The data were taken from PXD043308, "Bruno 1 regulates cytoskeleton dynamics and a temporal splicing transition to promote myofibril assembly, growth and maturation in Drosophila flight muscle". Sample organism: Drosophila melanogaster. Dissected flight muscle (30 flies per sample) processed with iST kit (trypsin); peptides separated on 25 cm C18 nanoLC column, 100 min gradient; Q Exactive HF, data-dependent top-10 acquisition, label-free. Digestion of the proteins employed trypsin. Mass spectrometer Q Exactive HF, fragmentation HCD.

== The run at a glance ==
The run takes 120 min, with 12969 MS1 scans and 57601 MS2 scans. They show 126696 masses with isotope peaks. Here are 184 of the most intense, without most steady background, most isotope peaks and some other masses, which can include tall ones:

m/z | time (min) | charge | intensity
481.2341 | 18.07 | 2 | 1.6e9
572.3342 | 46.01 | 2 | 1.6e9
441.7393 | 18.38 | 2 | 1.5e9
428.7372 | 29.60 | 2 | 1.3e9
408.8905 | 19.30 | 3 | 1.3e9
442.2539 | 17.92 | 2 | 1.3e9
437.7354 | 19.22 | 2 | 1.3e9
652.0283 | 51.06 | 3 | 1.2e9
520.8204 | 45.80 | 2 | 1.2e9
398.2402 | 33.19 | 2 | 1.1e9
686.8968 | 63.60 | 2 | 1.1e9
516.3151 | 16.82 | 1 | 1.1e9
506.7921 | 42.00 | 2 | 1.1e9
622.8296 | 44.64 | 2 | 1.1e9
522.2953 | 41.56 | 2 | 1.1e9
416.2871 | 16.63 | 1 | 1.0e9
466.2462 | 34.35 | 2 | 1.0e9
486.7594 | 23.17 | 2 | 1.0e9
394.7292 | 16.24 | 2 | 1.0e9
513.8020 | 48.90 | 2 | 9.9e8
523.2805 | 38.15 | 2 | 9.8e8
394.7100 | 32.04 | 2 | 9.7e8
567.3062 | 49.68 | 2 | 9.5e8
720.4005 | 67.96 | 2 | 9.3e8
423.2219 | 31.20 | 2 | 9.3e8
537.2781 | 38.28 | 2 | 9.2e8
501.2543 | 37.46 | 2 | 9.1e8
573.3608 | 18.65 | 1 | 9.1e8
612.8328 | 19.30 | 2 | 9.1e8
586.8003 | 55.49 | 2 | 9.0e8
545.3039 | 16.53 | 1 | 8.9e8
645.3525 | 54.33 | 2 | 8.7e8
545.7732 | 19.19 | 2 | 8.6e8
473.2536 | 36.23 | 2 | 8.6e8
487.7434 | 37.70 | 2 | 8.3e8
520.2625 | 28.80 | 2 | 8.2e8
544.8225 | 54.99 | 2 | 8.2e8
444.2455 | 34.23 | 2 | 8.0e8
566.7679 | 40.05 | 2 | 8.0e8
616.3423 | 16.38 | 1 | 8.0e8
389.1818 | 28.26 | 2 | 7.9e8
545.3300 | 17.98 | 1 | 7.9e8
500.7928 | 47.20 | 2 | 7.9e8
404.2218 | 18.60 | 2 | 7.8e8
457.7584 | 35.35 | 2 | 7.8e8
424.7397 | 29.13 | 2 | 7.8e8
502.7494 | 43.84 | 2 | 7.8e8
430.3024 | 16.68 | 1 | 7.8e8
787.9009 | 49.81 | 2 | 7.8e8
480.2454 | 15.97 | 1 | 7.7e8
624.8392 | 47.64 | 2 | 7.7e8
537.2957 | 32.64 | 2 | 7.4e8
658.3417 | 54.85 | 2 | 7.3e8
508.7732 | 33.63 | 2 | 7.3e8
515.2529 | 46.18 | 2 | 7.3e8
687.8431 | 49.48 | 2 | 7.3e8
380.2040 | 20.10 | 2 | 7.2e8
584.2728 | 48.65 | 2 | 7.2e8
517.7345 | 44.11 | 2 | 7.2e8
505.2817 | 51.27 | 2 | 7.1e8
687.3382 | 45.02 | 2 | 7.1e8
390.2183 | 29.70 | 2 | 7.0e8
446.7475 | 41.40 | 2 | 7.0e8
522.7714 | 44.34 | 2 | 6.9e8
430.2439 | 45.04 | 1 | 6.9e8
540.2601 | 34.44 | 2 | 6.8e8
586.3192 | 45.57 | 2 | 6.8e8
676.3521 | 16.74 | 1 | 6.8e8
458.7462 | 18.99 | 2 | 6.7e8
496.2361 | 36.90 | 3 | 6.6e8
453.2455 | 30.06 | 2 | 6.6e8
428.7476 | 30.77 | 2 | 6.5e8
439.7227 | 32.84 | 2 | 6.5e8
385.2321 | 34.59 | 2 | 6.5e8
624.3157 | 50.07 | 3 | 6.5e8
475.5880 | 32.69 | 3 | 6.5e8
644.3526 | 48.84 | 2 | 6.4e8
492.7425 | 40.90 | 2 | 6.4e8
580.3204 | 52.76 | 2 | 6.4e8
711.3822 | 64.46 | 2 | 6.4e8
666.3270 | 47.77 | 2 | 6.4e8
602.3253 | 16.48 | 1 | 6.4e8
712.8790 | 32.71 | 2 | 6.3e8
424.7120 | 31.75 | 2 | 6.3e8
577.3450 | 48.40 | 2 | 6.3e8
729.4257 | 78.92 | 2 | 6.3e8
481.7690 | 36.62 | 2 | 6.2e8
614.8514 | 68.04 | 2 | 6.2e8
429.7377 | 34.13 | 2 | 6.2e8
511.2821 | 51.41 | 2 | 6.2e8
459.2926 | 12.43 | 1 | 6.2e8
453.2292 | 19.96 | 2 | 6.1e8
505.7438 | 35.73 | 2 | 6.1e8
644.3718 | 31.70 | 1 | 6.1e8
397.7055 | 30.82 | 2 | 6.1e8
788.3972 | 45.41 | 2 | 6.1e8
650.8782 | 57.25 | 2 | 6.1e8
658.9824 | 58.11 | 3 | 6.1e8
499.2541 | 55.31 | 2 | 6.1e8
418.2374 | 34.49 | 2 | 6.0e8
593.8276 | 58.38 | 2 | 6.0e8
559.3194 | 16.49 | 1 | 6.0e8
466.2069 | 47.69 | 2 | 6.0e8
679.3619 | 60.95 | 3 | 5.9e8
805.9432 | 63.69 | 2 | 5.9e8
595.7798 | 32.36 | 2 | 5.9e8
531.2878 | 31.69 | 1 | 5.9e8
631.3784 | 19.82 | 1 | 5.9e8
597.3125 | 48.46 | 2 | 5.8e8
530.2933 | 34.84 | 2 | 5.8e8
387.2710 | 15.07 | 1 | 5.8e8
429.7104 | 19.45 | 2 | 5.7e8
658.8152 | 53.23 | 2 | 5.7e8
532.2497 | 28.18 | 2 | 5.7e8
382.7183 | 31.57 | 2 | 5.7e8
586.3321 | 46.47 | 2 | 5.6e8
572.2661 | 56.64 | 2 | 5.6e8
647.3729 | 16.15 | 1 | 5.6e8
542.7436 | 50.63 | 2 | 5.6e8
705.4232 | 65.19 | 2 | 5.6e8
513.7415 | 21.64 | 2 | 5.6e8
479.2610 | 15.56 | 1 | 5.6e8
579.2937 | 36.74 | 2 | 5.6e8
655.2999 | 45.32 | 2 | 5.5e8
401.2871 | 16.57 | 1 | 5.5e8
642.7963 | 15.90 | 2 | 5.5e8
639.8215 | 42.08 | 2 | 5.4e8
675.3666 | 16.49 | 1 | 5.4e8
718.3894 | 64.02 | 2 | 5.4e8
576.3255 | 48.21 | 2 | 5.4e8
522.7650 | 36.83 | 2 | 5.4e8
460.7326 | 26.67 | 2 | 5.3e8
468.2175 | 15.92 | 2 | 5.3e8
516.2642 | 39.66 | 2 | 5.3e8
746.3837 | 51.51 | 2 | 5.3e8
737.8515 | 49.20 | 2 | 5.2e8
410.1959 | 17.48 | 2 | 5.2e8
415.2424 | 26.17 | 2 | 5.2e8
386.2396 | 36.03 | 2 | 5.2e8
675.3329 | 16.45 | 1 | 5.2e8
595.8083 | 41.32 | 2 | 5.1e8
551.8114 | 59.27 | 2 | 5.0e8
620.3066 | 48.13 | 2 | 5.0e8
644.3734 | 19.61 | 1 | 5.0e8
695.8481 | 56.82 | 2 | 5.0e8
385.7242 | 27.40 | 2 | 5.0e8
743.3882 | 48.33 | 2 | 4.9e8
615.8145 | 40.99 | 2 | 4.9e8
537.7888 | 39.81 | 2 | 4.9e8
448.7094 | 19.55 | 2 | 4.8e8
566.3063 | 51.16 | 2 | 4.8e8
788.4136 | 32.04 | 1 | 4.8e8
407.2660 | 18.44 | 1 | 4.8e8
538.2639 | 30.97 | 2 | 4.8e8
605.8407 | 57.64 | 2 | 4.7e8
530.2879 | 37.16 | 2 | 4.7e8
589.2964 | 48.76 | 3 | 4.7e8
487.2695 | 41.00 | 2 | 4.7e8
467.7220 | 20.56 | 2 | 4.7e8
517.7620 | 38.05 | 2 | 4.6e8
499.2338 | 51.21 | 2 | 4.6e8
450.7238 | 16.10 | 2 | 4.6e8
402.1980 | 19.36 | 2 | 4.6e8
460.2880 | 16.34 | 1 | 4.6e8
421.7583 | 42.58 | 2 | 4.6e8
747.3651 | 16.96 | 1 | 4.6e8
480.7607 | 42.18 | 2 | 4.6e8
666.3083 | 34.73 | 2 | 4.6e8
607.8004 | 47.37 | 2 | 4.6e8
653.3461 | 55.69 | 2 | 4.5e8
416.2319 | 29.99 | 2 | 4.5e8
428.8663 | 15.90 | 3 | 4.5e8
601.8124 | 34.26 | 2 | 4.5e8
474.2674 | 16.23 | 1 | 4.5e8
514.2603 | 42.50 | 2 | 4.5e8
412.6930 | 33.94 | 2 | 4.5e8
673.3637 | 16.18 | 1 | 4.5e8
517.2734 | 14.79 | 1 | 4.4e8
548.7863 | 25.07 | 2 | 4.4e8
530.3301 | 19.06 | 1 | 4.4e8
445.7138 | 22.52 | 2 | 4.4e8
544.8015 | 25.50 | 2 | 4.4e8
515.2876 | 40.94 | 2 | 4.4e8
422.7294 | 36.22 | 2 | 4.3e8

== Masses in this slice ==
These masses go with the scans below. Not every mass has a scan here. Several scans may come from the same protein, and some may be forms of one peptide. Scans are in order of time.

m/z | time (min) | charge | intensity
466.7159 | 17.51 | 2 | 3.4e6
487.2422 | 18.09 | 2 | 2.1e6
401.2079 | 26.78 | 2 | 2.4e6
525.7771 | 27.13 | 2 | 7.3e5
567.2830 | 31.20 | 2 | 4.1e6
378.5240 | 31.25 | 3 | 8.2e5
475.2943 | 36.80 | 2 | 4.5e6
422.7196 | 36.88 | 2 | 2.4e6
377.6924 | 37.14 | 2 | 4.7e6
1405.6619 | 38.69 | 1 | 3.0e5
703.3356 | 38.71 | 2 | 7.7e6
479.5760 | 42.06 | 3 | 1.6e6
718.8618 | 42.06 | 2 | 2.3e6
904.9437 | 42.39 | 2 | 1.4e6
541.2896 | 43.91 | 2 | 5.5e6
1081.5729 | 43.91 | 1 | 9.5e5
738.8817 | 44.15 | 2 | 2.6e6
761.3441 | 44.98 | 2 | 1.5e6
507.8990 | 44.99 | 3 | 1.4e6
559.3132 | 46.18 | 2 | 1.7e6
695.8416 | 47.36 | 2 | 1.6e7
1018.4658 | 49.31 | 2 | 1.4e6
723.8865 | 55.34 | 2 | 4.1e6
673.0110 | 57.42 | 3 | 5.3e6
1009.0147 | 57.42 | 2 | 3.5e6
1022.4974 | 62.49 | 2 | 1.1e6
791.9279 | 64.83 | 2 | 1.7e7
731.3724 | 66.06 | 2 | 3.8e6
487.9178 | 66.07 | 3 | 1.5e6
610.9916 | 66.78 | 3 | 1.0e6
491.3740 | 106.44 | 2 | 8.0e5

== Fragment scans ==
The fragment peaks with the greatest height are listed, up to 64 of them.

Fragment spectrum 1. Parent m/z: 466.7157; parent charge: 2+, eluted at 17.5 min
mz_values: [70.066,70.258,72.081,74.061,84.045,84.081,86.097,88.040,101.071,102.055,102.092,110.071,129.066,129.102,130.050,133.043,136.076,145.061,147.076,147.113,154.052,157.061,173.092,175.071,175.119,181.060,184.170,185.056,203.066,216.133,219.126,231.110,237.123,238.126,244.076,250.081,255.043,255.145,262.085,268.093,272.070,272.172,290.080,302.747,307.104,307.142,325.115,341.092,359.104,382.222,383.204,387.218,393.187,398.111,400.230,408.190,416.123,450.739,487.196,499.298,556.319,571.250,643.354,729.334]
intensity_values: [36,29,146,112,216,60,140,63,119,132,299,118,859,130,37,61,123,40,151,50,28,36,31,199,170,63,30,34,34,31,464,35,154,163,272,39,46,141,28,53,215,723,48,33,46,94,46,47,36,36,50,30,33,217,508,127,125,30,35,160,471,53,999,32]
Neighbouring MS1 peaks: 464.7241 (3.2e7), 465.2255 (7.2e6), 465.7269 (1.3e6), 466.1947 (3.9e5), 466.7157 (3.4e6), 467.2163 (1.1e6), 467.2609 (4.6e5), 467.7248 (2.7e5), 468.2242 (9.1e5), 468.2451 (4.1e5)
Assigned peaks:
m/z 70.066: immonium P
m/z 72.081: immonium V
m/z 84.045: immonium E-H2O
m/z 101.071: immonium Q
m/z 102.055: a1
m/z 133.043: immonium C(cam)
m/z 145.061: SG internal
m/z 175.119: y1
m/z 255.145: y2-NH3
m/z 262.085: a2
m/z 272.070: b2-H2O
m/z 272.172: y2
m/z 290.080: b2
m/z 359.104: b3-H2O
m/z 382.222: y3-H2O
m/z 383.204: y3-NH3
m/z 393.187: y7-H2O^2
m/z 400.230: y3
m/z 416.123: b4-H2O
m/z 499.298: y4
m/z 556.319: y5
m/z 643.354: y6
What it could be:
1. EC[Carbamidomethyl]SGVQPR (prob. 0.99)

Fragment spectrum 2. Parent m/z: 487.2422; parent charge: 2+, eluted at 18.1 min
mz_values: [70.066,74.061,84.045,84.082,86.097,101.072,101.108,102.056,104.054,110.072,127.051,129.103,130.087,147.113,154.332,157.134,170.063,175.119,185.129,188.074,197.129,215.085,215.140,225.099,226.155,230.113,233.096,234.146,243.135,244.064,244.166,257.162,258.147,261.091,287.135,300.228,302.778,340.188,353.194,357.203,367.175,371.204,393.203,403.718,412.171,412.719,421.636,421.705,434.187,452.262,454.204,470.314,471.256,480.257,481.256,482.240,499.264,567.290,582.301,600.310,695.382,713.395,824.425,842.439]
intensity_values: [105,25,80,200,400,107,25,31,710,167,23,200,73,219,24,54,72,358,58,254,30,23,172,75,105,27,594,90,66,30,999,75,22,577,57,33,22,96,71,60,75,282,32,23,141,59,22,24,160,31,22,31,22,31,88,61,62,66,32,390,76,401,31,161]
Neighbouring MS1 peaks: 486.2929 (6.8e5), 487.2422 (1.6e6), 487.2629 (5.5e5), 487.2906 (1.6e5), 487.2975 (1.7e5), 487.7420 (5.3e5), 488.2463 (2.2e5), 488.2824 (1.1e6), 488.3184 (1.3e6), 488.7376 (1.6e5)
Assigned peaks:
m/z 74.061: immonium T
m/z 84.045: immonium E-H2O
m/z 84.082: immonium K-NH3
m/z 86.097: immonium L/I
m/z 101.072: immonium Q
m/z 101.108: immonium K
m/z 102.056: immonium E
m/z 104.054: immonium M
m/z 110.072: immonium H
m/z 129.103: y1-H2O
m/z 130.087: y1-NH3
m/z 147.113: y1
m/z 197.129: IT-H2O internal
m/z 215.140: IT internal
m/z 225.099: HS internal
m/z 230.113: TQ internal
m/z 233.096: a2
m/z 234.146: y2
m/z 243.135: EI internal
m/z 261.091: b2
m/z 353.194: y3-H2O
m/z 357.203: y6^2
m/z 367.175: TQH internal
m/z 371.204: y3
m/z 412.719: y7-H2O^2
m/z 454.204: TQHS internal
m/z 480.257: ITQH internal
m/z 481.256: y4-H2O
m/z 482.240: y4-NH3
m/z 499.264: y4
m/z 582.301: y5-H2O
m/z 600.310: y5
m/z 695.382: y6-H2O
m/z 713.395: y6
m/z 824.425: y7-H2O
m/z 842.439: y7
What it could be:
1. MEITQHSK (prob. 0.99)

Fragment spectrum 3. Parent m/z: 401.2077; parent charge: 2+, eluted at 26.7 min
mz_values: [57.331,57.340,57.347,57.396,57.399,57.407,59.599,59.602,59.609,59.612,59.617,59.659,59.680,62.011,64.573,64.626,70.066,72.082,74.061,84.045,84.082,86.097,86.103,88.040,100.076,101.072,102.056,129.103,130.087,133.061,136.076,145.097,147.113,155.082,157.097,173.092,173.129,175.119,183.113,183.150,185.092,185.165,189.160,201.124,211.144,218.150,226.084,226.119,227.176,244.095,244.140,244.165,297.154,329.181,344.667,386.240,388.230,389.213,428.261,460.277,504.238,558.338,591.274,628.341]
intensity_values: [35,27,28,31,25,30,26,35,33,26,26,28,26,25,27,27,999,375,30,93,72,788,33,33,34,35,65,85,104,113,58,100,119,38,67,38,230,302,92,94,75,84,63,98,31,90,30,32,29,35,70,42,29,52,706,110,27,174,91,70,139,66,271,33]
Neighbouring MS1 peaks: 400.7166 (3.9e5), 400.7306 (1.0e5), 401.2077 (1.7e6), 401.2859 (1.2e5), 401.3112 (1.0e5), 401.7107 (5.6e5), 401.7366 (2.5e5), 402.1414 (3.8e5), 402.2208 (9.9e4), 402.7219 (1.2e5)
Assigned peaks:
m/z 70.066: immonium P
m/z 72.082: immonium V
m/z 86.097: immonium L/I
m/z 88.040: immonium D
m/z 157.097: PS-CO internal
m/z 175.119: y1
m/z 183.150: a2
m/z 185.092: PS internal
m/z 211.144: b2
m/z 344.667: y6^2
m/z 389.213: y3
m/z 504.238: y4
m/z 591.274: y5
What it could be:
1. LPSDVDR (prob. 0.95)

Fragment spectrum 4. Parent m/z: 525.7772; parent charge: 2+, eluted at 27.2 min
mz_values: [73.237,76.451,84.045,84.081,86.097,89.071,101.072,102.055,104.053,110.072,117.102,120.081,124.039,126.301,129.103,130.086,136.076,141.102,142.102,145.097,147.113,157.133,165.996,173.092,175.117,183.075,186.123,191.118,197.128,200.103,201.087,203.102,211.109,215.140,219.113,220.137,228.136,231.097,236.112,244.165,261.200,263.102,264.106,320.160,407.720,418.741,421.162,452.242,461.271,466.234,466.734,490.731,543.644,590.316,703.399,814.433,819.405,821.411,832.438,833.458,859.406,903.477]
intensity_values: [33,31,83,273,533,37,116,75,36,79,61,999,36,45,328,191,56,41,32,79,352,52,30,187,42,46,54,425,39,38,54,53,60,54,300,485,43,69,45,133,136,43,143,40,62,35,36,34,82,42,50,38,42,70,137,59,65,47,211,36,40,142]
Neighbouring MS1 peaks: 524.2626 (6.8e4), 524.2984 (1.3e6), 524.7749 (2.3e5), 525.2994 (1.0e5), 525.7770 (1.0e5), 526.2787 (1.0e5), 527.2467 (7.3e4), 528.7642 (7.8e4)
Assigned peaks:
m/z 84.045: immonium E-H2O
m/z 84.081: immonium K-NH3
m/z 86.097: immonium L/I
m/z 102.055: immonium E
m/z 120.081: immonium F
m/z 129.103: y1-H2O
m/z 130.086: y1-NH3
m/z 147.113: y1
m/z 173.092: AE-CO internal
m/z 183.075: AE-H2O internal
m/z 191.118: a2
m/z 201.087: AE internal
m/z 219.113: b2
m/z 320.160: a3
m/z 407.720: y6-H2O^2
m/z 452.242: y7^2
m/z 461.271: y3
m/z 590.316: y4
m/z 703.399: y5
m/z 814.433: y6-H2O
m/z 832.438: y6
m/z 903.477: y7
What it could be:
1. FAELEK[Carbamidomethyl]EK (prob. 0.60)
2. FAELEKE[Carbamidomethyl]K (prob. 0.10)
The peaks do not settle the modification site.

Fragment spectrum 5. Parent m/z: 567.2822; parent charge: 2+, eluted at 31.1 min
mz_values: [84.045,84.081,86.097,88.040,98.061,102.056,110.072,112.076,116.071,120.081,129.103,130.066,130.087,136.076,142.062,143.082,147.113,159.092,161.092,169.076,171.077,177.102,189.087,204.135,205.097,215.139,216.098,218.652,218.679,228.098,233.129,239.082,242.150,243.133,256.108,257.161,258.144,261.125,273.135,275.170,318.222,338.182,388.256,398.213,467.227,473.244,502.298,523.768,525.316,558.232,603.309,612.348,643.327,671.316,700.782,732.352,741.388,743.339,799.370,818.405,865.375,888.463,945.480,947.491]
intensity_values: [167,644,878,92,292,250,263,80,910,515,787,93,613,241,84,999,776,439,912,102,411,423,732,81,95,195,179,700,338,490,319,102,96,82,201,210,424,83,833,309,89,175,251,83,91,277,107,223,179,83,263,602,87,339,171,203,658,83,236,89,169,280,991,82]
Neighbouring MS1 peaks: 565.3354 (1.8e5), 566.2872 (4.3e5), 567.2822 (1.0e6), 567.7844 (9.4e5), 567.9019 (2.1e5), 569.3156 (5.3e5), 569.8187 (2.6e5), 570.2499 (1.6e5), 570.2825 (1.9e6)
Assigned peaks:
m/z 84.045: immonium E-H2O
m/z 84.081: immonium K-NH3
m/z 86.097: immonium L/I
m/z 102.056: immonium E
m/z 110.072: immonium H
m/z 120.081: immonium F
m/z 129.103: y1-H2O
m/z 130.087: y1-NH3
m/z 147.113: y1
m/z 161.092: a2
m/z 171.077: b2-H2O
m/z 177.102: GF-CO internal
m/z 189.087: b2
m/z 205.097: GF internal
m/z 228.098: b3-H2O
m/z 242.150: LQ internal
m/z 257.161: y2-H2O
m/z 258.144: y2-NH3
m/z 275.170: y2
m/z 338.182: SHL internal
m/z 388.256: y3
m/z 467.227: ESHL internal
m/z 473.244: y8^2
m/z 523.768: y9^2
m/z 525.316: y4
m/z 612.348: y5
m/z 741.388: y6
m/z 888.463: y7
m/z 945.480: y8
What it could be:
1. STGFESHLQK (prob. 0.99)

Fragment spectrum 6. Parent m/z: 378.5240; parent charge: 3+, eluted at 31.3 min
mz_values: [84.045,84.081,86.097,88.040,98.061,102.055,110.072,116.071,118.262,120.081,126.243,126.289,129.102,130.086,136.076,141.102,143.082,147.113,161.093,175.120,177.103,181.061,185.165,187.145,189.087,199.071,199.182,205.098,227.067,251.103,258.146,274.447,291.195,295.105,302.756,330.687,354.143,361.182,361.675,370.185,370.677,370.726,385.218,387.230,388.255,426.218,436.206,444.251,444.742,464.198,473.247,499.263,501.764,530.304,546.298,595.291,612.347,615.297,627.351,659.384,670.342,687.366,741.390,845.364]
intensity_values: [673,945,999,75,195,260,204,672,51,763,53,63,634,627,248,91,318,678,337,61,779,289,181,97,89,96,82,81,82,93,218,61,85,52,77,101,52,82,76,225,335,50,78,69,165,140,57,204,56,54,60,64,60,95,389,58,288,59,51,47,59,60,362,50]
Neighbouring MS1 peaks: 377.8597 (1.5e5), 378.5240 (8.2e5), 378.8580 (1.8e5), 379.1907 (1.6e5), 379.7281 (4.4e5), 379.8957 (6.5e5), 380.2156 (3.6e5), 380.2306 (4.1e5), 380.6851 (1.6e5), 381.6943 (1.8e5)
Same neutral mass as scan 5, at another charge and at about the same time. The peaks in common include that scan's b2, y1, y3, y5, y6 and y8^2.
Assigned peaks:
m/z 84.045: immonium E-H2O
m/z 84.081: immonium K-NH3
m/z 86.097: immonium L/I
m/z 102.055: immonium E
m/z 110.072: immonium H
m/z 120.081: immonium F
m/z 129.102: y1-H2O
m/z 130.086: y1-NH3
m/z 147.113: y1
m/z 161.093: a2
m/z 189.087: b2
m/z 258.146: y2-NH3
m/z 354.143: ESH internal
m/z 388.255: y3
m/z 473.247: y8^2
m/z 612.347: y5
m/z 741.390: y6
What it could be:
1. STGFESHLQK (prob. 0.98)

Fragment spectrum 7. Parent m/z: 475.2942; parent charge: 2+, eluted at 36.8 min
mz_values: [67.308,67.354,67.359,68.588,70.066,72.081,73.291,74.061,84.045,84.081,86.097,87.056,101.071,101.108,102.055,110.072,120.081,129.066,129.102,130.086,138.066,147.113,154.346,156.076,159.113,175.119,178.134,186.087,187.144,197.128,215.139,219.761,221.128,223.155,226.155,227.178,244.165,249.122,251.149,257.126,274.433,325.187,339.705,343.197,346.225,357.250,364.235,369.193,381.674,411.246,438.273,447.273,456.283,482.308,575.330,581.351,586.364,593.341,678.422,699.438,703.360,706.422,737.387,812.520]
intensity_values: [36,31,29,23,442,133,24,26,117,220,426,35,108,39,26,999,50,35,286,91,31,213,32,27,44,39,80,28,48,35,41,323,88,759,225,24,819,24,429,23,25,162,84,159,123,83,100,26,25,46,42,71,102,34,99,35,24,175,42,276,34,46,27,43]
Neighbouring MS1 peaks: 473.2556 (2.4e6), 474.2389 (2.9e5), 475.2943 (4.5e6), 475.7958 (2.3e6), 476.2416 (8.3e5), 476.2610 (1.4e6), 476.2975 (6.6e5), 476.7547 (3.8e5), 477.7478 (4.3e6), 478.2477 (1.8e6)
Assigned peaks:
m/z 70.066: immonium P
m/z 74.061: immonium T
m/z 84.045: immonium Q-NH3
m/z 84.081: immonium K-NH3
m/z 86.097: immonium L/I
m/z 101.071: immonium Q
m/z 101.108: immonium K
m/z 110.072: immonium H
m/z 129.102: y1-H2O
m/z 130.086: y1-NH3
m/z 147.113: y1
m/z 187.144: LT-CO internal
m/z 197.128: LT-H2O internal
m/z 215.139: LT internal
m/z 223.155: a2
m/z 226.155: y2-H2O
m/z 244.165: y2
m/z 251.149: b2
m/z 325.187: LTQ-H2O internal
m/z 343.197: LTQ internal
m/z 346.225: b3-H2O
m/z 357.250: y3
m/z 364.235: b3
m/z 447.273: b4-H2O
m/z 456.283: ILTQ internal
m/z 575.330: b5-H2O
m/z 586.364: y5
m/z 593.341: b5
m/z 699.438: y6
m/z 706.422: b6
m/z 812.520: y7
What it could be:
1. HILTQLPK (prob. 0.99)

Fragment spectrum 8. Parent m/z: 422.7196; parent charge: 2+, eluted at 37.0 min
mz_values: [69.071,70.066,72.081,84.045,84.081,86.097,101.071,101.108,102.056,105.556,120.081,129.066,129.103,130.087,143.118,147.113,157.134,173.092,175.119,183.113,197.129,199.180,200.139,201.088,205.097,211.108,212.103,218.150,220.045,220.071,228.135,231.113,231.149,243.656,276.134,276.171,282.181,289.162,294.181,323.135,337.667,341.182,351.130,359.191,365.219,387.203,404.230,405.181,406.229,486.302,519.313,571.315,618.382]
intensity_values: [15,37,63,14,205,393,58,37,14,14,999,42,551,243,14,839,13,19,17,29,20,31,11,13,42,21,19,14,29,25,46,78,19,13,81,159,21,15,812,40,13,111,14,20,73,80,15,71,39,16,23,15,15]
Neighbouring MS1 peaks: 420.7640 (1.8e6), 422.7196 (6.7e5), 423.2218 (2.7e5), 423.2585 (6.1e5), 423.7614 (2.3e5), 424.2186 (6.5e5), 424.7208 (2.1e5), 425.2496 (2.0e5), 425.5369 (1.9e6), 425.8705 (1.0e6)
Assigned peaks:
m/z 70.066: immonium P
m/z 84.045: immonium E-H2O
m/z 86.097: immonium L/I
m/z 102.056: immonium E
m/z 175.119: y1
m/z 387.203: b3
m/z 571.315: y5
What it could be:
1. IC[Carbamidomethyl]LEGPR (prob. 0.45)

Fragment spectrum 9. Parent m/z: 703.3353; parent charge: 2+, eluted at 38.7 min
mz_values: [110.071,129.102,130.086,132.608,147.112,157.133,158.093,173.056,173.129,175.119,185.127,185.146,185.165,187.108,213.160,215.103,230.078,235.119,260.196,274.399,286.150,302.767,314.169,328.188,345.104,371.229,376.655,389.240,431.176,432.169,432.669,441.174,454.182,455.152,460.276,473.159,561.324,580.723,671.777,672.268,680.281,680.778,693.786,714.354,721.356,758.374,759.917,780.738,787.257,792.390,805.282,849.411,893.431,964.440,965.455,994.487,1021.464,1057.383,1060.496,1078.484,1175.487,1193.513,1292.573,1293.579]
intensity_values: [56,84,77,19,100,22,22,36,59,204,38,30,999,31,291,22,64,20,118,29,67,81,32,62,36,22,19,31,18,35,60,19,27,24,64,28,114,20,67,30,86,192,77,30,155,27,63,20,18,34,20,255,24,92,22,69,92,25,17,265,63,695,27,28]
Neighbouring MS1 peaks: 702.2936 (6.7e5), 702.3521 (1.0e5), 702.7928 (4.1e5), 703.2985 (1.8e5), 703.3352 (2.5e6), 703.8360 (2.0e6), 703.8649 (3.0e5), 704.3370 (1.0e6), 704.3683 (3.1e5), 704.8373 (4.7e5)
Assigned peaks:
m/z 129.102: y1-H2O
m/z 130.086: y1-NH3
m/z 147.112: y1
m/z 173.056: DG internal
m/z 185.165: a2
m/z 187.108: VD-CO internal
m/z 213.160: b2
m/z 215.103: VD internal
m/z 230.078: DGG internal
m/z 260.196: y2
m/z 314.169: AEL internal
m/z 328.188: b3
m/z 345.104: DGGD internal
m/z 371.229: y3-H2O
m/z 389.240: y3
m/z 460.276: y4
m/z 561.324: y5
m/z 721.356: y6
m/z 792.390: y7
m/z 849.411: y8
m/z 964.440: y9
m/z 1021.464: y10
m/z 1078.484: y11
m/z 1175.487: y12-H2O
m/z 1193.513: y12
m/z 1292.573: y13
m/z 1293.579: y13 13C
What it could be:
1. IVDGGDGAC[Carbamidomethyl]TAELK (prob. 0.99)

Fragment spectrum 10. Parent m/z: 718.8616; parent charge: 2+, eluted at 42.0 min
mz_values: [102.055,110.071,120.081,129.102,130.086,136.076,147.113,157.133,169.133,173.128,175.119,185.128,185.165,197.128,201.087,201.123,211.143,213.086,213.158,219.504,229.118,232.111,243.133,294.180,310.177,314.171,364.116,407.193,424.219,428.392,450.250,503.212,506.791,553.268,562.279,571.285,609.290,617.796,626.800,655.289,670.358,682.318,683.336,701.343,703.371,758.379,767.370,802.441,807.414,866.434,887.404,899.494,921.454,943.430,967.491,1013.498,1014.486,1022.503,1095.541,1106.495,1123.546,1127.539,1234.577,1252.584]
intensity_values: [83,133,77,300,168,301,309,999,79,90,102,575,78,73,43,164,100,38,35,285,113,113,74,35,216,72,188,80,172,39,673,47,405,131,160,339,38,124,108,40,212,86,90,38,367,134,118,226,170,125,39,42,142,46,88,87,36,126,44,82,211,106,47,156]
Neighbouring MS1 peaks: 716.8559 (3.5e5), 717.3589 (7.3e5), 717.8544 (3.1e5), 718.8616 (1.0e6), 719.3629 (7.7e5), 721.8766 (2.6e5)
Assigned peaks:
m/z 102.055: immonium E
m/z 110.071: immonium H
m/z 120.081: immonium F
m/z 129.102: y1-H2O
m/z 130.086: y1-NH3
m/z 136.076: immonium Y
m/z 147.113: y1
m/z 157.133: a2
m/z 185.128: b2
m/z 243.133: LE internal
m/z 310.177: y2
m/z 314.171: b3
m/z 407.193: y3-NH3
m/z 424.219: y3
m/z 553.268: y9-H2O^2
m/z 562.279: y9^2
m/z 571.285: y4
m/z 617.796: y10-H2O^2
m/z 626.800: y10^2
m/z 670.358: y5
m/z 683.336: y11^2
m/z 767.370: b7
m/z 807.414: y6
m/z 866.434: b8
m/z 921.454: y7
m/z 1013.498: b9
m/z 1022.503: y8
m/z 1123.546: y9
m/z 1127.539: b10
m/z 1234.577: y10-H2O
m/z 1252.584: y10
What it could be:
1. ALETTNHVFNYK (prob. 0.99)

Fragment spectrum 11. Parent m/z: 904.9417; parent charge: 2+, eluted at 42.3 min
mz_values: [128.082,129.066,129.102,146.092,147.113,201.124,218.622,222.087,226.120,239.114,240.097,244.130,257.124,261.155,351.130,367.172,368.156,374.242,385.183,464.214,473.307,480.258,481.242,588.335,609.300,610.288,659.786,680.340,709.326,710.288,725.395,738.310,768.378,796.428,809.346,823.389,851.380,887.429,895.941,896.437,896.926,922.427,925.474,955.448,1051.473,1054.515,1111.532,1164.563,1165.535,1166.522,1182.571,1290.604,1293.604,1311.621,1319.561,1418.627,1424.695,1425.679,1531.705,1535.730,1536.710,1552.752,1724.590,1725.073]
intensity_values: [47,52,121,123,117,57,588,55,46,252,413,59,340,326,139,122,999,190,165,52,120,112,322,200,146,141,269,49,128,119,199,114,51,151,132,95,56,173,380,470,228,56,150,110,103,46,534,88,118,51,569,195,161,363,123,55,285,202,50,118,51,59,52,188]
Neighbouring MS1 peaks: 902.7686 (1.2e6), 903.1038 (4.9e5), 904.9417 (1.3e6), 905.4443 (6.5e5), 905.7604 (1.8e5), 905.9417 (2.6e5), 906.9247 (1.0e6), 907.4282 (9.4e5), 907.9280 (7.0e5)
Assigned peaks:
m/z 129.066: AG internal
m/z 129.102: y1-H2O
m/z 147.113: y1
m/z 239.114: b2-H2O
m/z 240.097: b2-NH3
m/z 244.130: y2-NH3
m/z 257.124: b2
m/z 261.155: y2
m/z 367.172: b3-H2O
m/z 368.156: b3-NH3
m/z 374.242: y3
m/z 385.183: b3
m/z 473.307: y4
m/z 480.258: b4-H2O
m/z 481.242: b4-NH3
m/z 588.335: y5
m/z 609.300: b5-H2O
m/z 610.288: b5-NH3
m/z 659.786: b12-H2O^2
m/z 680.340: b6-H2O
m/z 709.326: b13-H2O^2
m/z 725.395: y6
m/z 768.378: y14-NH3^2
m/z 796.428: y7
m/z 895.941: precursor-H2O^2
m/z 896.437: precursor-NH3^2
m/z 925.474: y8
m/z 1054.515: y9
m/z 1111.532: y10
m/z 1164.563: y11-H2O
m/z 1165.535: y11-NH3
m/z 1182.571: y11
m/z 1293.604: y12-H2O
m/z 1311.621: y12
m/z 1319.561: b12-NH3
m/z 1418.627: b13-NH3
m/z 1424.695: y13
m/z 1531.705: b14-NH3
m/z 1535.730: y14-NH3
m/z 1552.752: y14
What it could be:
1. QQQLEAGEEAHDVLNK (prob. 0.99)

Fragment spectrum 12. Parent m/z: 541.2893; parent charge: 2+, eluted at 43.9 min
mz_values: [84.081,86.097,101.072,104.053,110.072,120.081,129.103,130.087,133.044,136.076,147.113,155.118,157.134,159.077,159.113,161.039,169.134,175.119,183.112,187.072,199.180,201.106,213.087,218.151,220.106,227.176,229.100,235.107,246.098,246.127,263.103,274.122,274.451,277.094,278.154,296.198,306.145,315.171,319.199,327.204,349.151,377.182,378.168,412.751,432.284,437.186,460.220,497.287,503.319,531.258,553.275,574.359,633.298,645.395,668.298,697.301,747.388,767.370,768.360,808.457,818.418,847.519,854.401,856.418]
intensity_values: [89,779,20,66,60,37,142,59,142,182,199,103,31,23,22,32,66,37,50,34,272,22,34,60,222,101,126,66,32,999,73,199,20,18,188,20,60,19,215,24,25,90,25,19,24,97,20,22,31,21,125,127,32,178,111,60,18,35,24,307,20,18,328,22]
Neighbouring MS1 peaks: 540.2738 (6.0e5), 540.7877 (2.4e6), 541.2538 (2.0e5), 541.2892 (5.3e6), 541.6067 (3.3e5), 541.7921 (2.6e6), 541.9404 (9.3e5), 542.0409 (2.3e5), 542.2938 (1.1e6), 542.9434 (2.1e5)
Assigned peaks:
m/z 84.081: immonium K-NH3
m/z 86.097: immonium L/I
m/z 129.103: y1-H2O
m/z 130.087: y1-NH3
m/z 133.044: a1
m/z 136.076: immonium Y
m/z 147.113: y1
m/z 218.151: y2
m/z 235.107: YA internal
m/z 246.127: a2
m/z 274.122: b2
m/z 306.145: YAA internal
m/z 319.199: y3
m/z 327.204: AAAI internal
m/z 377.182: YAAA internal
m/z 432.284: y4
m/z 437.186: b3
m/z 503.319: y5
m/z 574.359: y6
m/z 645.395: y7
m/z 808.457: y8
What it could be:
1. C[Carbamidomethyl]LYAAAITAK (prob. 0.99)

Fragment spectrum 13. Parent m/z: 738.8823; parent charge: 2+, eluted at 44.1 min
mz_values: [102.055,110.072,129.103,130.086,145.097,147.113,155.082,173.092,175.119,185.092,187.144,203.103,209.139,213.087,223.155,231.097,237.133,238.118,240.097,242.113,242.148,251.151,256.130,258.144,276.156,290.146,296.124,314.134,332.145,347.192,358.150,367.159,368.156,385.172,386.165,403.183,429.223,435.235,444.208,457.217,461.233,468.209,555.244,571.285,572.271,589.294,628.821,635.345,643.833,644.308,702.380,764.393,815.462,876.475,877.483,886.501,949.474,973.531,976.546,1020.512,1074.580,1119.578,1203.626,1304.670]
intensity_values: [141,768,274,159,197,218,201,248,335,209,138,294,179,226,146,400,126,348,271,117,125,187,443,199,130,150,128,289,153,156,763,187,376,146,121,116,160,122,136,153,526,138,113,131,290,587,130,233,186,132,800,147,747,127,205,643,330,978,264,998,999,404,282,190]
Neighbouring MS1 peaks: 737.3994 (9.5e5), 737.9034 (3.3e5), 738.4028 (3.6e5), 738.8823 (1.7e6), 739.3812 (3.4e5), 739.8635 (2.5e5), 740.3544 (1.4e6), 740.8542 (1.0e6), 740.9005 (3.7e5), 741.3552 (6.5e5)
Assigned peaks:
m/z 102.055: immonium E
m/z 129.103: y1-H2O
m/z 130.086: y1-NH3
m/z 145.097: a2
m/z 147.113: y1
m/z 155.082: b2-H2O
m/z 173.092: b2
m/z 185.092: TT-H2O internal
m/z 203.103: TT internal
m/z 213.087: TE-H2O internal
m/z 231.097: TE internal
m/z 242.148: LQ internal
m/z 256.130: b3-H2O
m/z 258.144: y2-H2O
m/z 276.156: y2
m/z 314.134: TTE-H2O internal
m/z 332.145: TTE internal
m/z 347.192: y3
m/z 385.172: b4-H2O
m/z 403.183: b4
m/z 444.208: y4-NH3
m/z 461.233: y4
m/z 571.285: y5-H2O
m/z 572.271: y5-NH3
m/z 589.294: y5
m/z 643.833: y12-H2O^2
m/z 702.380: y6
m/z 815.462: y7
m/z 886.501: y8
m/z 973.531: y9
m/z 1074.580: y10
m/z 1203.626: y11
m/z 1304.670: y12
What it could be:
1. ATTETSALLQNAEK (prob. 0.99)

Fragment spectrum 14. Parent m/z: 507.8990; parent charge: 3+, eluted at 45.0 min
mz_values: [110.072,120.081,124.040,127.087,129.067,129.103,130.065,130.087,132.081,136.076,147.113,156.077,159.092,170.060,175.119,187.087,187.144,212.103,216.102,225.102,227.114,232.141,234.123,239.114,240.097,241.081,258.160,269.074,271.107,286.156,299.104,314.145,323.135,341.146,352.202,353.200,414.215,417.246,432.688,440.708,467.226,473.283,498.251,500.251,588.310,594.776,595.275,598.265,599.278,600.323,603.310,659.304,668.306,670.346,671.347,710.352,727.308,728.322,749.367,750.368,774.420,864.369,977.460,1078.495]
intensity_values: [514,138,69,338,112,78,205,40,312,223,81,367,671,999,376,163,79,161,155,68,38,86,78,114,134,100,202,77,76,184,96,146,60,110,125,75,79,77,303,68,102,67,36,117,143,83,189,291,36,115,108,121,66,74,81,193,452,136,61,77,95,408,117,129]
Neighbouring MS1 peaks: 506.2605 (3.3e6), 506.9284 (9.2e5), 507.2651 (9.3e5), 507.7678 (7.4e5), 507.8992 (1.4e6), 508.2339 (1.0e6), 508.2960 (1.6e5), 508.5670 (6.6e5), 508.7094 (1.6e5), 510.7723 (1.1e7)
Assigned peaks:
m/z 110.072: immonium H
m/z 136.076: immonium Y
m/z 159.092: immonium W
m/z 175.119: y1
m/z 352.202: TLH internal
m/z 432.688: y6^2
m/z 467.226: y3
m/z 594.776: y9-H2O^2
m/z 595.275: y9-NH3^2
m/z 598.265: y4
m/z 659.304: y10-H2O^2
m/z 668.306: y10^2
m/z 727.308: y5
m/z 864.369: y6
m/z 977.460: y7
m/z 1078.495: y8
What it could be:
1. WEQTLHEMYER (prob. 0.99)

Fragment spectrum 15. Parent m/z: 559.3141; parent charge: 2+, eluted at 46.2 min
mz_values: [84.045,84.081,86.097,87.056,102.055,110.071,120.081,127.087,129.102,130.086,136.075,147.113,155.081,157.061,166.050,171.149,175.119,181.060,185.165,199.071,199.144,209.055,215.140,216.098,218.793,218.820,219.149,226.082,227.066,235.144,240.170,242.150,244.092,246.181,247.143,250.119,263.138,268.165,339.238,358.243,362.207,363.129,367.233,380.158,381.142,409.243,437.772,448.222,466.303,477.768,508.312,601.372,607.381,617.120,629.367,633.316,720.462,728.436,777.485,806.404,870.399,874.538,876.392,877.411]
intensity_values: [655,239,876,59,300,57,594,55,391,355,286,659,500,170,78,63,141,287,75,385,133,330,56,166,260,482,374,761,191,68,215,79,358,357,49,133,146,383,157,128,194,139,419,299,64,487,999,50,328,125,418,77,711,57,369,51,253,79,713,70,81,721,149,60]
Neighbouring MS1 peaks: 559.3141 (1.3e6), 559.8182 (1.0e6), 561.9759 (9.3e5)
Assigned peaks:
m/z 84.045: immonium E-H2O
m/z 84.081: immonium K-NH3
m/z 86.097: immonium L/I
m/z 87.056: immonium N
m/z 102.055: a1
m/z 127.087: PG-CO internal
m/z 129.102: y1-H2O
m/z 130.086: y1-NH3
m/z 136.075: immonium Y
m/z 147.113: y1
m/z 155.081: PG internal
m/z 171.149: VV-CO internal
m/z 199.144: VV internal
m/z 216.098: a2
m/z 226.082: b2-H2O
m/z 227.066: b2-NH3
m/z 235.144: VY-CO internal
m/z 244.092: b2
m/z 246.181: y2
m/z 263.138: VY internal
m/z 268.165: PGI internal
m/z 362.207: VVY internal
m/z 367.233: PGIV internal
m/z 380.158: b4-H2O
m/z 381.142: b4-NH3
m/z 409.243: y3
m/z 437.772: y8^2
m/z 466.303: PGIVV internal
m/z 508.312: y4
m/z 607.381: y5
m/z 629.367: PGIVVY internal
m/z 720.462: y6
m/z 777.485: y7
m/z 874.538: y8
What it could be:
1. ENPGIVVYVK (prob. 0.99)

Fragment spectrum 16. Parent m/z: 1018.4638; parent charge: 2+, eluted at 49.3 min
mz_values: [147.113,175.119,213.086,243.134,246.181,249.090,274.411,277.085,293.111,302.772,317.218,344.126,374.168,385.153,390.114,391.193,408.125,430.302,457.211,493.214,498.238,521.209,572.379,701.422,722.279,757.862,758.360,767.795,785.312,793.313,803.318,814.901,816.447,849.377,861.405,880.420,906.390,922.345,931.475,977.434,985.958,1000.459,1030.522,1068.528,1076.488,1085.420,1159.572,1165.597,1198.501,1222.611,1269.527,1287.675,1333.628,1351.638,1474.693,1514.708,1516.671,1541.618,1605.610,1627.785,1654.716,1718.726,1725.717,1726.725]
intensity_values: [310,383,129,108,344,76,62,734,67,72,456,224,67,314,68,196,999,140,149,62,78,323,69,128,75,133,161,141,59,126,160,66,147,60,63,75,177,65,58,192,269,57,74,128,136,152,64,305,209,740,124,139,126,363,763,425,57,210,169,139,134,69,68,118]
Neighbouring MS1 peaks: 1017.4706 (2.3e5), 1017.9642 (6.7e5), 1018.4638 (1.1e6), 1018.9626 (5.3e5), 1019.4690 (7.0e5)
Assigned peaks:
m/z 147.113: y1
m/z 213.086: b2-CH4SO
m/z 246.181: y2
m/z 249.090: a2
m/z 277.085: b2
m/z 293.111: YE internal
m/z 317.218: y3
m/z 344.126: b3-CH4SO
m/z 390.114: b3-H2O
m/z 408.125: b3
m/z 430.302: y4
m/z 457.211: b4-CH4SO
m/z 493.214: a4
m/z 521.209: b4
m/z 572.379: y6
m/z 701.422: y7
m/z 757.862: y14^2
m/z 758.360: y14^2 13C
m/z 767.795: b13^2
m/z 803.318: b14^2
m/z 816.447: y8
m/z 931.475: y9
m/z 985.958: precursor-CH4SO^2
m/z 1068.528: y10
m/z 1165.597: y11
m/z 1222.611: y12
m/z 1333.628: y13-H2O
m/z 1351.638: y13
m/z 1514.708: y14
m/z 1541.618: b14-CH4SO
m/z 1605.610: b14
m/z 1627.785: y15
m/z 1654.716: b15-CH4SO
m/z 1718.726: b15
What it could be:
1. M[Oxidation]EMLYEGPHDDEAAIAVK with an M+1 precursor (prob. 0.98)

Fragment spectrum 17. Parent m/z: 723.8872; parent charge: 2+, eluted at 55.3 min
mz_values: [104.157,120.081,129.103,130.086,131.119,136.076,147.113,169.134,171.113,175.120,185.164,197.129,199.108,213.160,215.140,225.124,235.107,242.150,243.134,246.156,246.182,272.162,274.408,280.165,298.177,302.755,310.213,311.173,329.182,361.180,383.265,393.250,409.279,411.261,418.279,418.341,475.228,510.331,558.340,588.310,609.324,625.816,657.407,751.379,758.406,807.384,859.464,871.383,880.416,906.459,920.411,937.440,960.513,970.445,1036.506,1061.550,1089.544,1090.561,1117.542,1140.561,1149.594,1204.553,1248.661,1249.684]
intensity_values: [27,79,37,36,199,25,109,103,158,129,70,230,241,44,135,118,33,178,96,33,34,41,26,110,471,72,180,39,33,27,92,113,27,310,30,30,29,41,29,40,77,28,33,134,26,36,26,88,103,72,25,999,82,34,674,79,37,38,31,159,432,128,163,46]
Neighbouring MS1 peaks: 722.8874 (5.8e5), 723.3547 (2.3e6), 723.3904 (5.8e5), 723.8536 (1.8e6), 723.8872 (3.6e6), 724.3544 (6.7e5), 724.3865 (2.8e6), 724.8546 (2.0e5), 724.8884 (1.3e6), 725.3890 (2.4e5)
Assigned peaks:
m/z 136.076: immonium Y
m/z 169.134: PV-CO internal
m/z 171.113: a2
m/z 175.120: y1
m/z 185.164: VL-CO internal
m/z 197.129: PV internal
m/z 199.108: b2
m/z 213.160: VL internal
m/z 280.165: b3-H2O
m/z 298.177: b3
m/z 310.213: PVL internal
m/z 361.180: y3
m/z 383.265: a4
m/z 393.250: b4-H2O
m/z 409.279: PVLV internal
m/z 411.261: b4
m/z 475.228: y4
m/z 510.331: b5
m/z 588.310: y5
m/z 751.379: y6
m/z 859.464: b8
m/z 880.416: y7
m/z 920.411: y8-NH3
m/z 937.440: y8
m/z 1036.506: y9
m/z 1149.594: y10
m/z 1248.661: y11
What it could be:
1. TPVLVGEYLNGER (prob. 0.99)
Apparently also in the isolation window: IQSFVM[Oxidation]DTDFVK, 2+, precursor 723.36. Ions: y1 147.113, b2 242.150, y2 246.182, b3 329.182, y5 609.324, y7 871.383, y10 1204.553

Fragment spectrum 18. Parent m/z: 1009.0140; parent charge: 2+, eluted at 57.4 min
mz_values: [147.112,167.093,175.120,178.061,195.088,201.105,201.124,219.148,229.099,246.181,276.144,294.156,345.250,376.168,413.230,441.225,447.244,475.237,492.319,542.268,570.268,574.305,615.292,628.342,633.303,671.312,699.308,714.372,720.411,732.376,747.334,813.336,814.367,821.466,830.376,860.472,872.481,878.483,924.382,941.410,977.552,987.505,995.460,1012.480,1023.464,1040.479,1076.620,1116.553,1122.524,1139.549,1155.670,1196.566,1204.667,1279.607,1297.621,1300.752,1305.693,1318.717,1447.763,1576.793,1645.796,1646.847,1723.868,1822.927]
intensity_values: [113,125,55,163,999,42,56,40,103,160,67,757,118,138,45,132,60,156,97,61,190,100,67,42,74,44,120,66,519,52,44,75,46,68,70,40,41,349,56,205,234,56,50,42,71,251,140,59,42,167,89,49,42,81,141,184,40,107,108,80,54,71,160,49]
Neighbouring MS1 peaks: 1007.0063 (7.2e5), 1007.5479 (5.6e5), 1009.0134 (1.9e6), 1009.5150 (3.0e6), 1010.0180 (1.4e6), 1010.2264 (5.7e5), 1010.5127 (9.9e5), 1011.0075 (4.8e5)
Assigned peaks:
m/z 147.112: y1
m/z 167.093: a2
m/z 195.088: b2
m/z 201.105: PM-CO internal
m/z 229.099: PM internal
m/z 246.181: y2
m/z 276.144: b3-H2O
m/z 294.156: b3
m/z 345.250: y3
m/z 376.168: PMF internal
m/z 413.230: a4
m/z 441.225: b4
m/z 475.237: PMFV internal
m/z 492.319: y4
m/z 570.268: b5
m/z 574.305: PMFVV internal
m/z 671.312: a6
m/z 699.308: b6
m/z 720.411: y6
m/z 821.466: y7
m/z 860.472: y8-H2O
m/z 878.483: y8
m/z 924.382: b8-NH3
m/z 941.410: b8
m/z 977.552: y9
m/z 1012.480: a9
m/z 1023.464: b9-NH3
m/z 1040.479: b9
m/z 1076.620: y10
m/z 1122.524: b10-NH3
m/z 1139.549: b10
m/z 1196.566: b11
m/z 1204.667: y11
m/z 1279.607: b12-H2O
m/z 1297.621: b12
m/z 1318.717: y12
m/z 1447.763: y13
m/z 1576.793: y14
m/z 1723.868: y15
m/z 1822.927: y16
What it could be:
1. GHVFEENQVVGTPMFVVK (prob. 0.99)

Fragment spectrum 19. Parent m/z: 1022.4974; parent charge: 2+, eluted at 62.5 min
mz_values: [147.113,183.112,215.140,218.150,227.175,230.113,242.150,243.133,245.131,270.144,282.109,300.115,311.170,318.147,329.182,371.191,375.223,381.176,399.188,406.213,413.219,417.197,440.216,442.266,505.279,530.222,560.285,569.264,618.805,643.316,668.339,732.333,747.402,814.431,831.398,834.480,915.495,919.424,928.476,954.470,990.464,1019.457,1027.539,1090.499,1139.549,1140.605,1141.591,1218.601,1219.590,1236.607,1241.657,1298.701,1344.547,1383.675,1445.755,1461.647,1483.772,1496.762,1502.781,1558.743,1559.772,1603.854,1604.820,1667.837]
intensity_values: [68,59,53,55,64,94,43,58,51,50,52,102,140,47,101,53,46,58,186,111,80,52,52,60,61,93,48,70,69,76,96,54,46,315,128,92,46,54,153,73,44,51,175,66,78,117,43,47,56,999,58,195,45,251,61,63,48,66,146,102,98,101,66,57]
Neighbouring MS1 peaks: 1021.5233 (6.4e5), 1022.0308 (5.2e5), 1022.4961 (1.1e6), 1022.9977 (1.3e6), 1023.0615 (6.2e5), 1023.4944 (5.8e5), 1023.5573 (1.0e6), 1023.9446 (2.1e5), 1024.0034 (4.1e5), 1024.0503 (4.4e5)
Assigned peaks:
m/z 147.113: y1
m/z 218.150: y2
m/z 230.113: TQ internal
m/z 245.131: ML internal
m/z 300.115: b3-H2O
m/z 318.147: SVM internal
m/z 399.188: b4-H2O
m/z 406.213: y4
m/z 417.197: b4
m/z 505.279: y5
m/z 530.222: b5-H2O
m/z 569.264: PGQGTQ internal
m/z 618.805: y12^2
m/z 643.316: b6-H2O
m/z 668.339: y6
m/z 954.470: y9
m/z 1139.549: y11
m/z 1218.601: y12-H2O
m/z 1219.590: y12-NH3
m/z 1236.607: y12
m/z 1383.675: y13
m/z 1496.762: y14
What it could be:
1. ETSVMLFPGQGTQYVGMAK (prob. 0.99)
Apparently also in the isolation window: VTQLTGFGTIVNPNEVEVK, 2+, precursor 1023.05. Ions: b3 329.182, y3 375.223, b4 442.266, b7 747.402, y7 814.431, y8 928.476, y9 1027.539, y12 1298.701, y13 1445.755, y14 1502.781

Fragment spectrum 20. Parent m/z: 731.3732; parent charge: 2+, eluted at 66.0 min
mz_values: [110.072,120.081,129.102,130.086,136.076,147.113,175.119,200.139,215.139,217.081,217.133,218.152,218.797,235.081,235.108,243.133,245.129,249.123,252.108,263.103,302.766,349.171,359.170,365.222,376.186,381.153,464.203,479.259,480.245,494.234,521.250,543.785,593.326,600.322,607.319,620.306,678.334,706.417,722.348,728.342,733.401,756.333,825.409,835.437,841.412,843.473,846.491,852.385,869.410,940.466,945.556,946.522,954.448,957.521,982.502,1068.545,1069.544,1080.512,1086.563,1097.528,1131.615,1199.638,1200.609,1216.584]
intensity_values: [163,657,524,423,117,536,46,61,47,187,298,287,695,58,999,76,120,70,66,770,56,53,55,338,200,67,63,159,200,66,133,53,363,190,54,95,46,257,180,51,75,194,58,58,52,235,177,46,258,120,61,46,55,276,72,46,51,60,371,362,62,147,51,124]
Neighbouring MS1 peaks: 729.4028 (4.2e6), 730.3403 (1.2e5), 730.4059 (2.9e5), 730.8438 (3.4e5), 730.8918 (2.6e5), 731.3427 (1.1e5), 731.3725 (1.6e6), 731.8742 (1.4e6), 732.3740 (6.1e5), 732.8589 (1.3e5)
Assigned peaks:
m/z 110.072: immonium H
m/z 120.081: immonium F
m/z 129.102: y1-H2O
m/z 130.086: y1-NH3
m/z 147.113: y1
m/z 200.139: y2-H2O
m/z 215.139: IE-CO internal
m/z 218.152: y2
m/z 235.108: a2
m/z 243.133: IE internal
m/z 252.108: NH internal
m/z 263.103: b2
m/z 365.222: y3
m/z 376.186: b3
m/z 381.153: ENH internal
m/z 479.259: y8^2
m/z 480.245: y4
m/z 494.234: IENH internal
m/z 543.785: y9^2
m/z 593.326: y5
m/z 600.322: y10^2
m/z 706.417: y6
m/z 756.333: b6
m/z 843.473: y7
m/z 852.385: b7-NH3
m/z 869.410: b7
m/z 957.521: y8
m/z 982.502: b8
m/z 1068.545: y9-H2O
m/z 1069.544: y9-NH3
m/z 1080.512: b9-NH3
m/z 1086.563: y9
m/z 1097.528: b9
m/z 1199.638: y10
What it could be:
1. DFIENHLLDFAK (prob. 0.99)

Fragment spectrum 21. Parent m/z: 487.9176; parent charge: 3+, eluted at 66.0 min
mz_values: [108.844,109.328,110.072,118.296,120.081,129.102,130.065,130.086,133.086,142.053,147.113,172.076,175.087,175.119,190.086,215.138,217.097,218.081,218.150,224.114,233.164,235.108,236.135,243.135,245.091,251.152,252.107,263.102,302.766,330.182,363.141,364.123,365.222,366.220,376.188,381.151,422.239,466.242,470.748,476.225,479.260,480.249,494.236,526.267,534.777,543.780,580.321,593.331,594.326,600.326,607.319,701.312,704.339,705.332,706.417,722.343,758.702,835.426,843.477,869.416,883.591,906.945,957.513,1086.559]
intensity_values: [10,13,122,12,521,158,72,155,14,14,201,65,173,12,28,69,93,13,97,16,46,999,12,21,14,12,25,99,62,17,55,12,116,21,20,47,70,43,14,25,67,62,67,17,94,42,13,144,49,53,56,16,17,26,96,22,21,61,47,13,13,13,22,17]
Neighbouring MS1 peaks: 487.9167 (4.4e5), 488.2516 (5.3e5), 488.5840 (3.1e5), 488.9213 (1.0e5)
Same neutral mass as scan 20, at another charge and at about the same time. Recurring here: that scan's y5, y6, y7, y8, y8^2, y9, y9^2 and y10^2.
Assigned peaks:
m/z 110.072: immonium H
m/z 120.081: immonium F
m/z 129.102: y1-H2O
m/z 130.086: y1-NH3
m/z 147.113: y1
m/z 215.138: IE-CO internal
m/z 218.150: y2
m/z 224.114: NH-CO internal
m/z 235.108: a2
m/z 243.135: IE internal
m/z 245.091: b2-H2O
m/z 251.152: HL internal
m/z 252.107: NH internal
m/z 263.102: b2
m/z 363.141: ENH-H2O internal
m/z 365.222: y3
m/z 376.188: b3
m/z 381.151: ENH internal
m/z 422.239: y7^2
m/z 470.748: y8-NH3^2
m/z 479.260: y8^2
m/z 480.249: y4
m/z 494.236: IENH internal
m/z 534.777: y9-H2O^2
m/z 543.780: y9^2
m/z 593.331: y5
m/z 600.326: y10^2
m/z 706.417: y6
m/z 843.477: y7
m/z 869.416: b7
m/z 957.513: y8
m/z 1086.559: y9
What it could be:
1. DFIENHLLDFAK (prob. 0.99)

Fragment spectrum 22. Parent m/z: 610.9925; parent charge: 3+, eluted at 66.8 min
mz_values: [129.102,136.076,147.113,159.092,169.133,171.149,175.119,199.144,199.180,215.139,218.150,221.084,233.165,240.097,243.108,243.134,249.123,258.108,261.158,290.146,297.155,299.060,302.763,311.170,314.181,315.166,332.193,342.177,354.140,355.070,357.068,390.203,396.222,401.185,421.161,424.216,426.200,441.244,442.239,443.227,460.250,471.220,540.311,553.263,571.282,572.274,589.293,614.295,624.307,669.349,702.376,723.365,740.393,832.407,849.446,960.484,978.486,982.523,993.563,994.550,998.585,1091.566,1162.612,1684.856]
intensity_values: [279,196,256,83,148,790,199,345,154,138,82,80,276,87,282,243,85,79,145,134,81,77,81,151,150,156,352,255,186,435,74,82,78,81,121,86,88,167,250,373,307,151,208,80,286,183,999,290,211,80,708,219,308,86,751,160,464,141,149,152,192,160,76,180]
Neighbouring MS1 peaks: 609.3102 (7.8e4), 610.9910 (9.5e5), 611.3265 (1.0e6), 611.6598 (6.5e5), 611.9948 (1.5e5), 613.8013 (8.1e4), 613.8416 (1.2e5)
Assigned peaks:
m/z 129.102: y1-H2O
m/z 147.113: y1
m/z 171.149: a2
m/z 199.144: b2
m/z 215.139: LE-CO internal
m/z 218.150: y2
m/z 233.165: FL-CO internal
m/z 240.097: EQ-H2O internal
m/z 243.108: QN internal
m/z 243.134: LE internal
m/z 258.108: EQ internal
m/z 261.158: FL internal
m/z 314.181: y3-H2O
m/z 315.166: y3-NH3
m/z 332.193: y3
m/z 342.177: VAGN internal
m/z 390.203: LEF internal
m/z 424.216: b5-NH3
m/z 441.244: b5
m/z 442.239: y4-H2O
m/z 443.227: y4-NH3
m/z 460.250: y4
m/z 540.311: b6
m/z 571.282: y5-H2O
m/z 572.274: y5-NH3
m/z 589.293: y5
m/z 669.349: b7
m/z 702.376: y6
m/z 723.365: b8-NH3
m/z 740.393: b8
m/z 832.407: y7-NH3
m/z 849.446: y7
m/z 960.484: y8-H2O
m/z 978.486: y8
m/z 982.523: b10
m/z 1091.566: y9
m/z 1162.612: y10
m/z 1684.856: b16
What it could be:
1. VVAGNVEALEFLEQNAK (prob. 0.99)

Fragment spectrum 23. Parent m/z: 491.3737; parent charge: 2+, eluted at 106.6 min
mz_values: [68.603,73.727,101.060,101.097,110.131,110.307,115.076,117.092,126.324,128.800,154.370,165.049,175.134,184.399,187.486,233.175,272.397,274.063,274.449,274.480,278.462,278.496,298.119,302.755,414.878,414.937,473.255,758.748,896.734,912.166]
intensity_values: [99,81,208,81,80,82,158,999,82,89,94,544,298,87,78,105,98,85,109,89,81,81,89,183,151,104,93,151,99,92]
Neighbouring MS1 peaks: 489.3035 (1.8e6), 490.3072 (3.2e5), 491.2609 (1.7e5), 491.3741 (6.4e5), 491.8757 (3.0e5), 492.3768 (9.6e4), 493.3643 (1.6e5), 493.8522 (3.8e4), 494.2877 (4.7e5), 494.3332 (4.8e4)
Assigned peaks: no ion series assigned
What it could be: unknown

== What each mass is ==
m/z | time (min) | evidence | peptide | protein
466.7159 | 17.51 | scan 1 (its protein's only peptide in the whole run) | EC[Carbamidomethyl]SGVQPR | ND-B8 (rests on one peptide)
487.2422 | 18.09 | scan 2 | MEITQHSK | RpL37A
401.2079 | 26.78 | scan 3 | LPSDVDR | Unc-115a
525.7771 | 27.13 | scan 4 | FAELEK[Carbamidomethyl]EK (uncertain) | RpL27A, if the peptide is right
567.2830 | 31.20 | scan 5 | STGFESHLQK | IP04554p (Q4QPU9)
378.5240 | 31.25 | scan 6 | STGFESHLQK | IP04554p (Q4QPU9)
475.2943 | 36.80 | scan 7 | HILTQLPK | beg
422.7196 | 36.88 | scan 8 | IC[Carbamidomethyl]LEGPR (only a guess) | beg, if the peptide is right
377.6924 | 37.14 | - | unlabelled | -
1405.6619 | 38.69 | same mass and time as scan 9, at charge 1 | IVDGGDGAC[Carbamidomethyl]TAELK | IP04554p (Q4QPU9)
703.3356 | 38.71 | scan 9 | IVDGGDGAC[Carbamidomethyl]TAELK | IP04554p (Q4QPU9)
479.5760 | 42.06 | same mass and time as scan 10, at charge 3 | ALETTNHVFNYK | Bleomycin hydrolase (X2JEJ0)
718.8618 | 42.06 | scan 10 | ALETTNHVFNYK | Bleomycin hydrolase (X2JEJ0)
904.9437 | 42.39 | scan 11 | QQQLEAGEEAHDVLNK | mRpL43
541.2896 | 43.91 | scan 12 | C[Carbamidomethyl]LYAAAITAK | eEF2
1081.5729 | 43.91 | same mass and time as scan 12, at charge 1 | C[Carbamidomethyl]LYAAAITAK | eEF2
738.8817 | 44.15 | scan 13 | ATTETSALLQNAEK | beg
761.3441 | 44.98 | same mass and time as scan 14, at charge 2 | WEQTLHEMYER | beg
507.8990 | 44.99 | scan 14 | WEQTLHEMYER | beg
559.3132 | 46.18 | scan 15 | ENPGIVVYVK | mRpL43
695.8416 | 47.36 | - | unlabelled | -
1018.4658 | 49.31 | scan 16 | M[Oxidation]EMLYEGPHDDEAAIAVK with an M+1 precursor | eEF2
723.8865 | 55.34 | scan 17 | TPVLVGEYLNGER | mRpL43
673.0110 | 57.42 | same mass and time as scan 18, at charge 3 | GHVFEENQVVGTPMFVVK | eEF2
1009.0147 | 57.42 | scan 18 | GHVFEENQVVGTPMFVVK | eEF2
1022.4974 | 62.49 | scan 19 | ETSVMLFPGQGTQYVGMAK | beg
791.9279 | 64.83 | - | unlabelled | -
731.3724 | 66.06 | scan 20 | DFIENHLLDFAK | mRpL43
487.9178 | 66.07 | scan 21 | DFIENHLLDFAK | mRpL43
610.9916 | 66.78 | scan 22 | VVAGNVEALEFLEQNAK | beg
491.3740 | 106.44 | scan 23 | unlabelled | -

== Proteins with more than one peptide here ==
- Scans 5, 6 and 9: 2 peptides of IP04554p (Q4QPU9). These scans cover residues 32-41 and 44-57 of its 154 residues.
- Scans 7, 13, 14, 19 and 22: 5 peptides of Probable malonyl-CoA-acyl carrier protein transacylase, mitochondrial (beg, Q8T3L6). These scans cover residues 29-42, 66-84, 242-258, 316-323 and 331-341 of its 379 residues. Scan 8 may belong here too.
- Scans 11, 15, 17, 20 and 21: 4 peptides of Large ribosomal subunit protein mL43 (mRpL43, Q9W1L1). These scans cover residues 47-68, 74-86 and 173-188 of its 192 residues.
- Scans 12, 16 and 18: 3 peptides of Eukaryotic translation elongation factor 2 (eEF2, P13060). These scans cover residues 355-372, 714-723 and 754-771 of its 844 residues.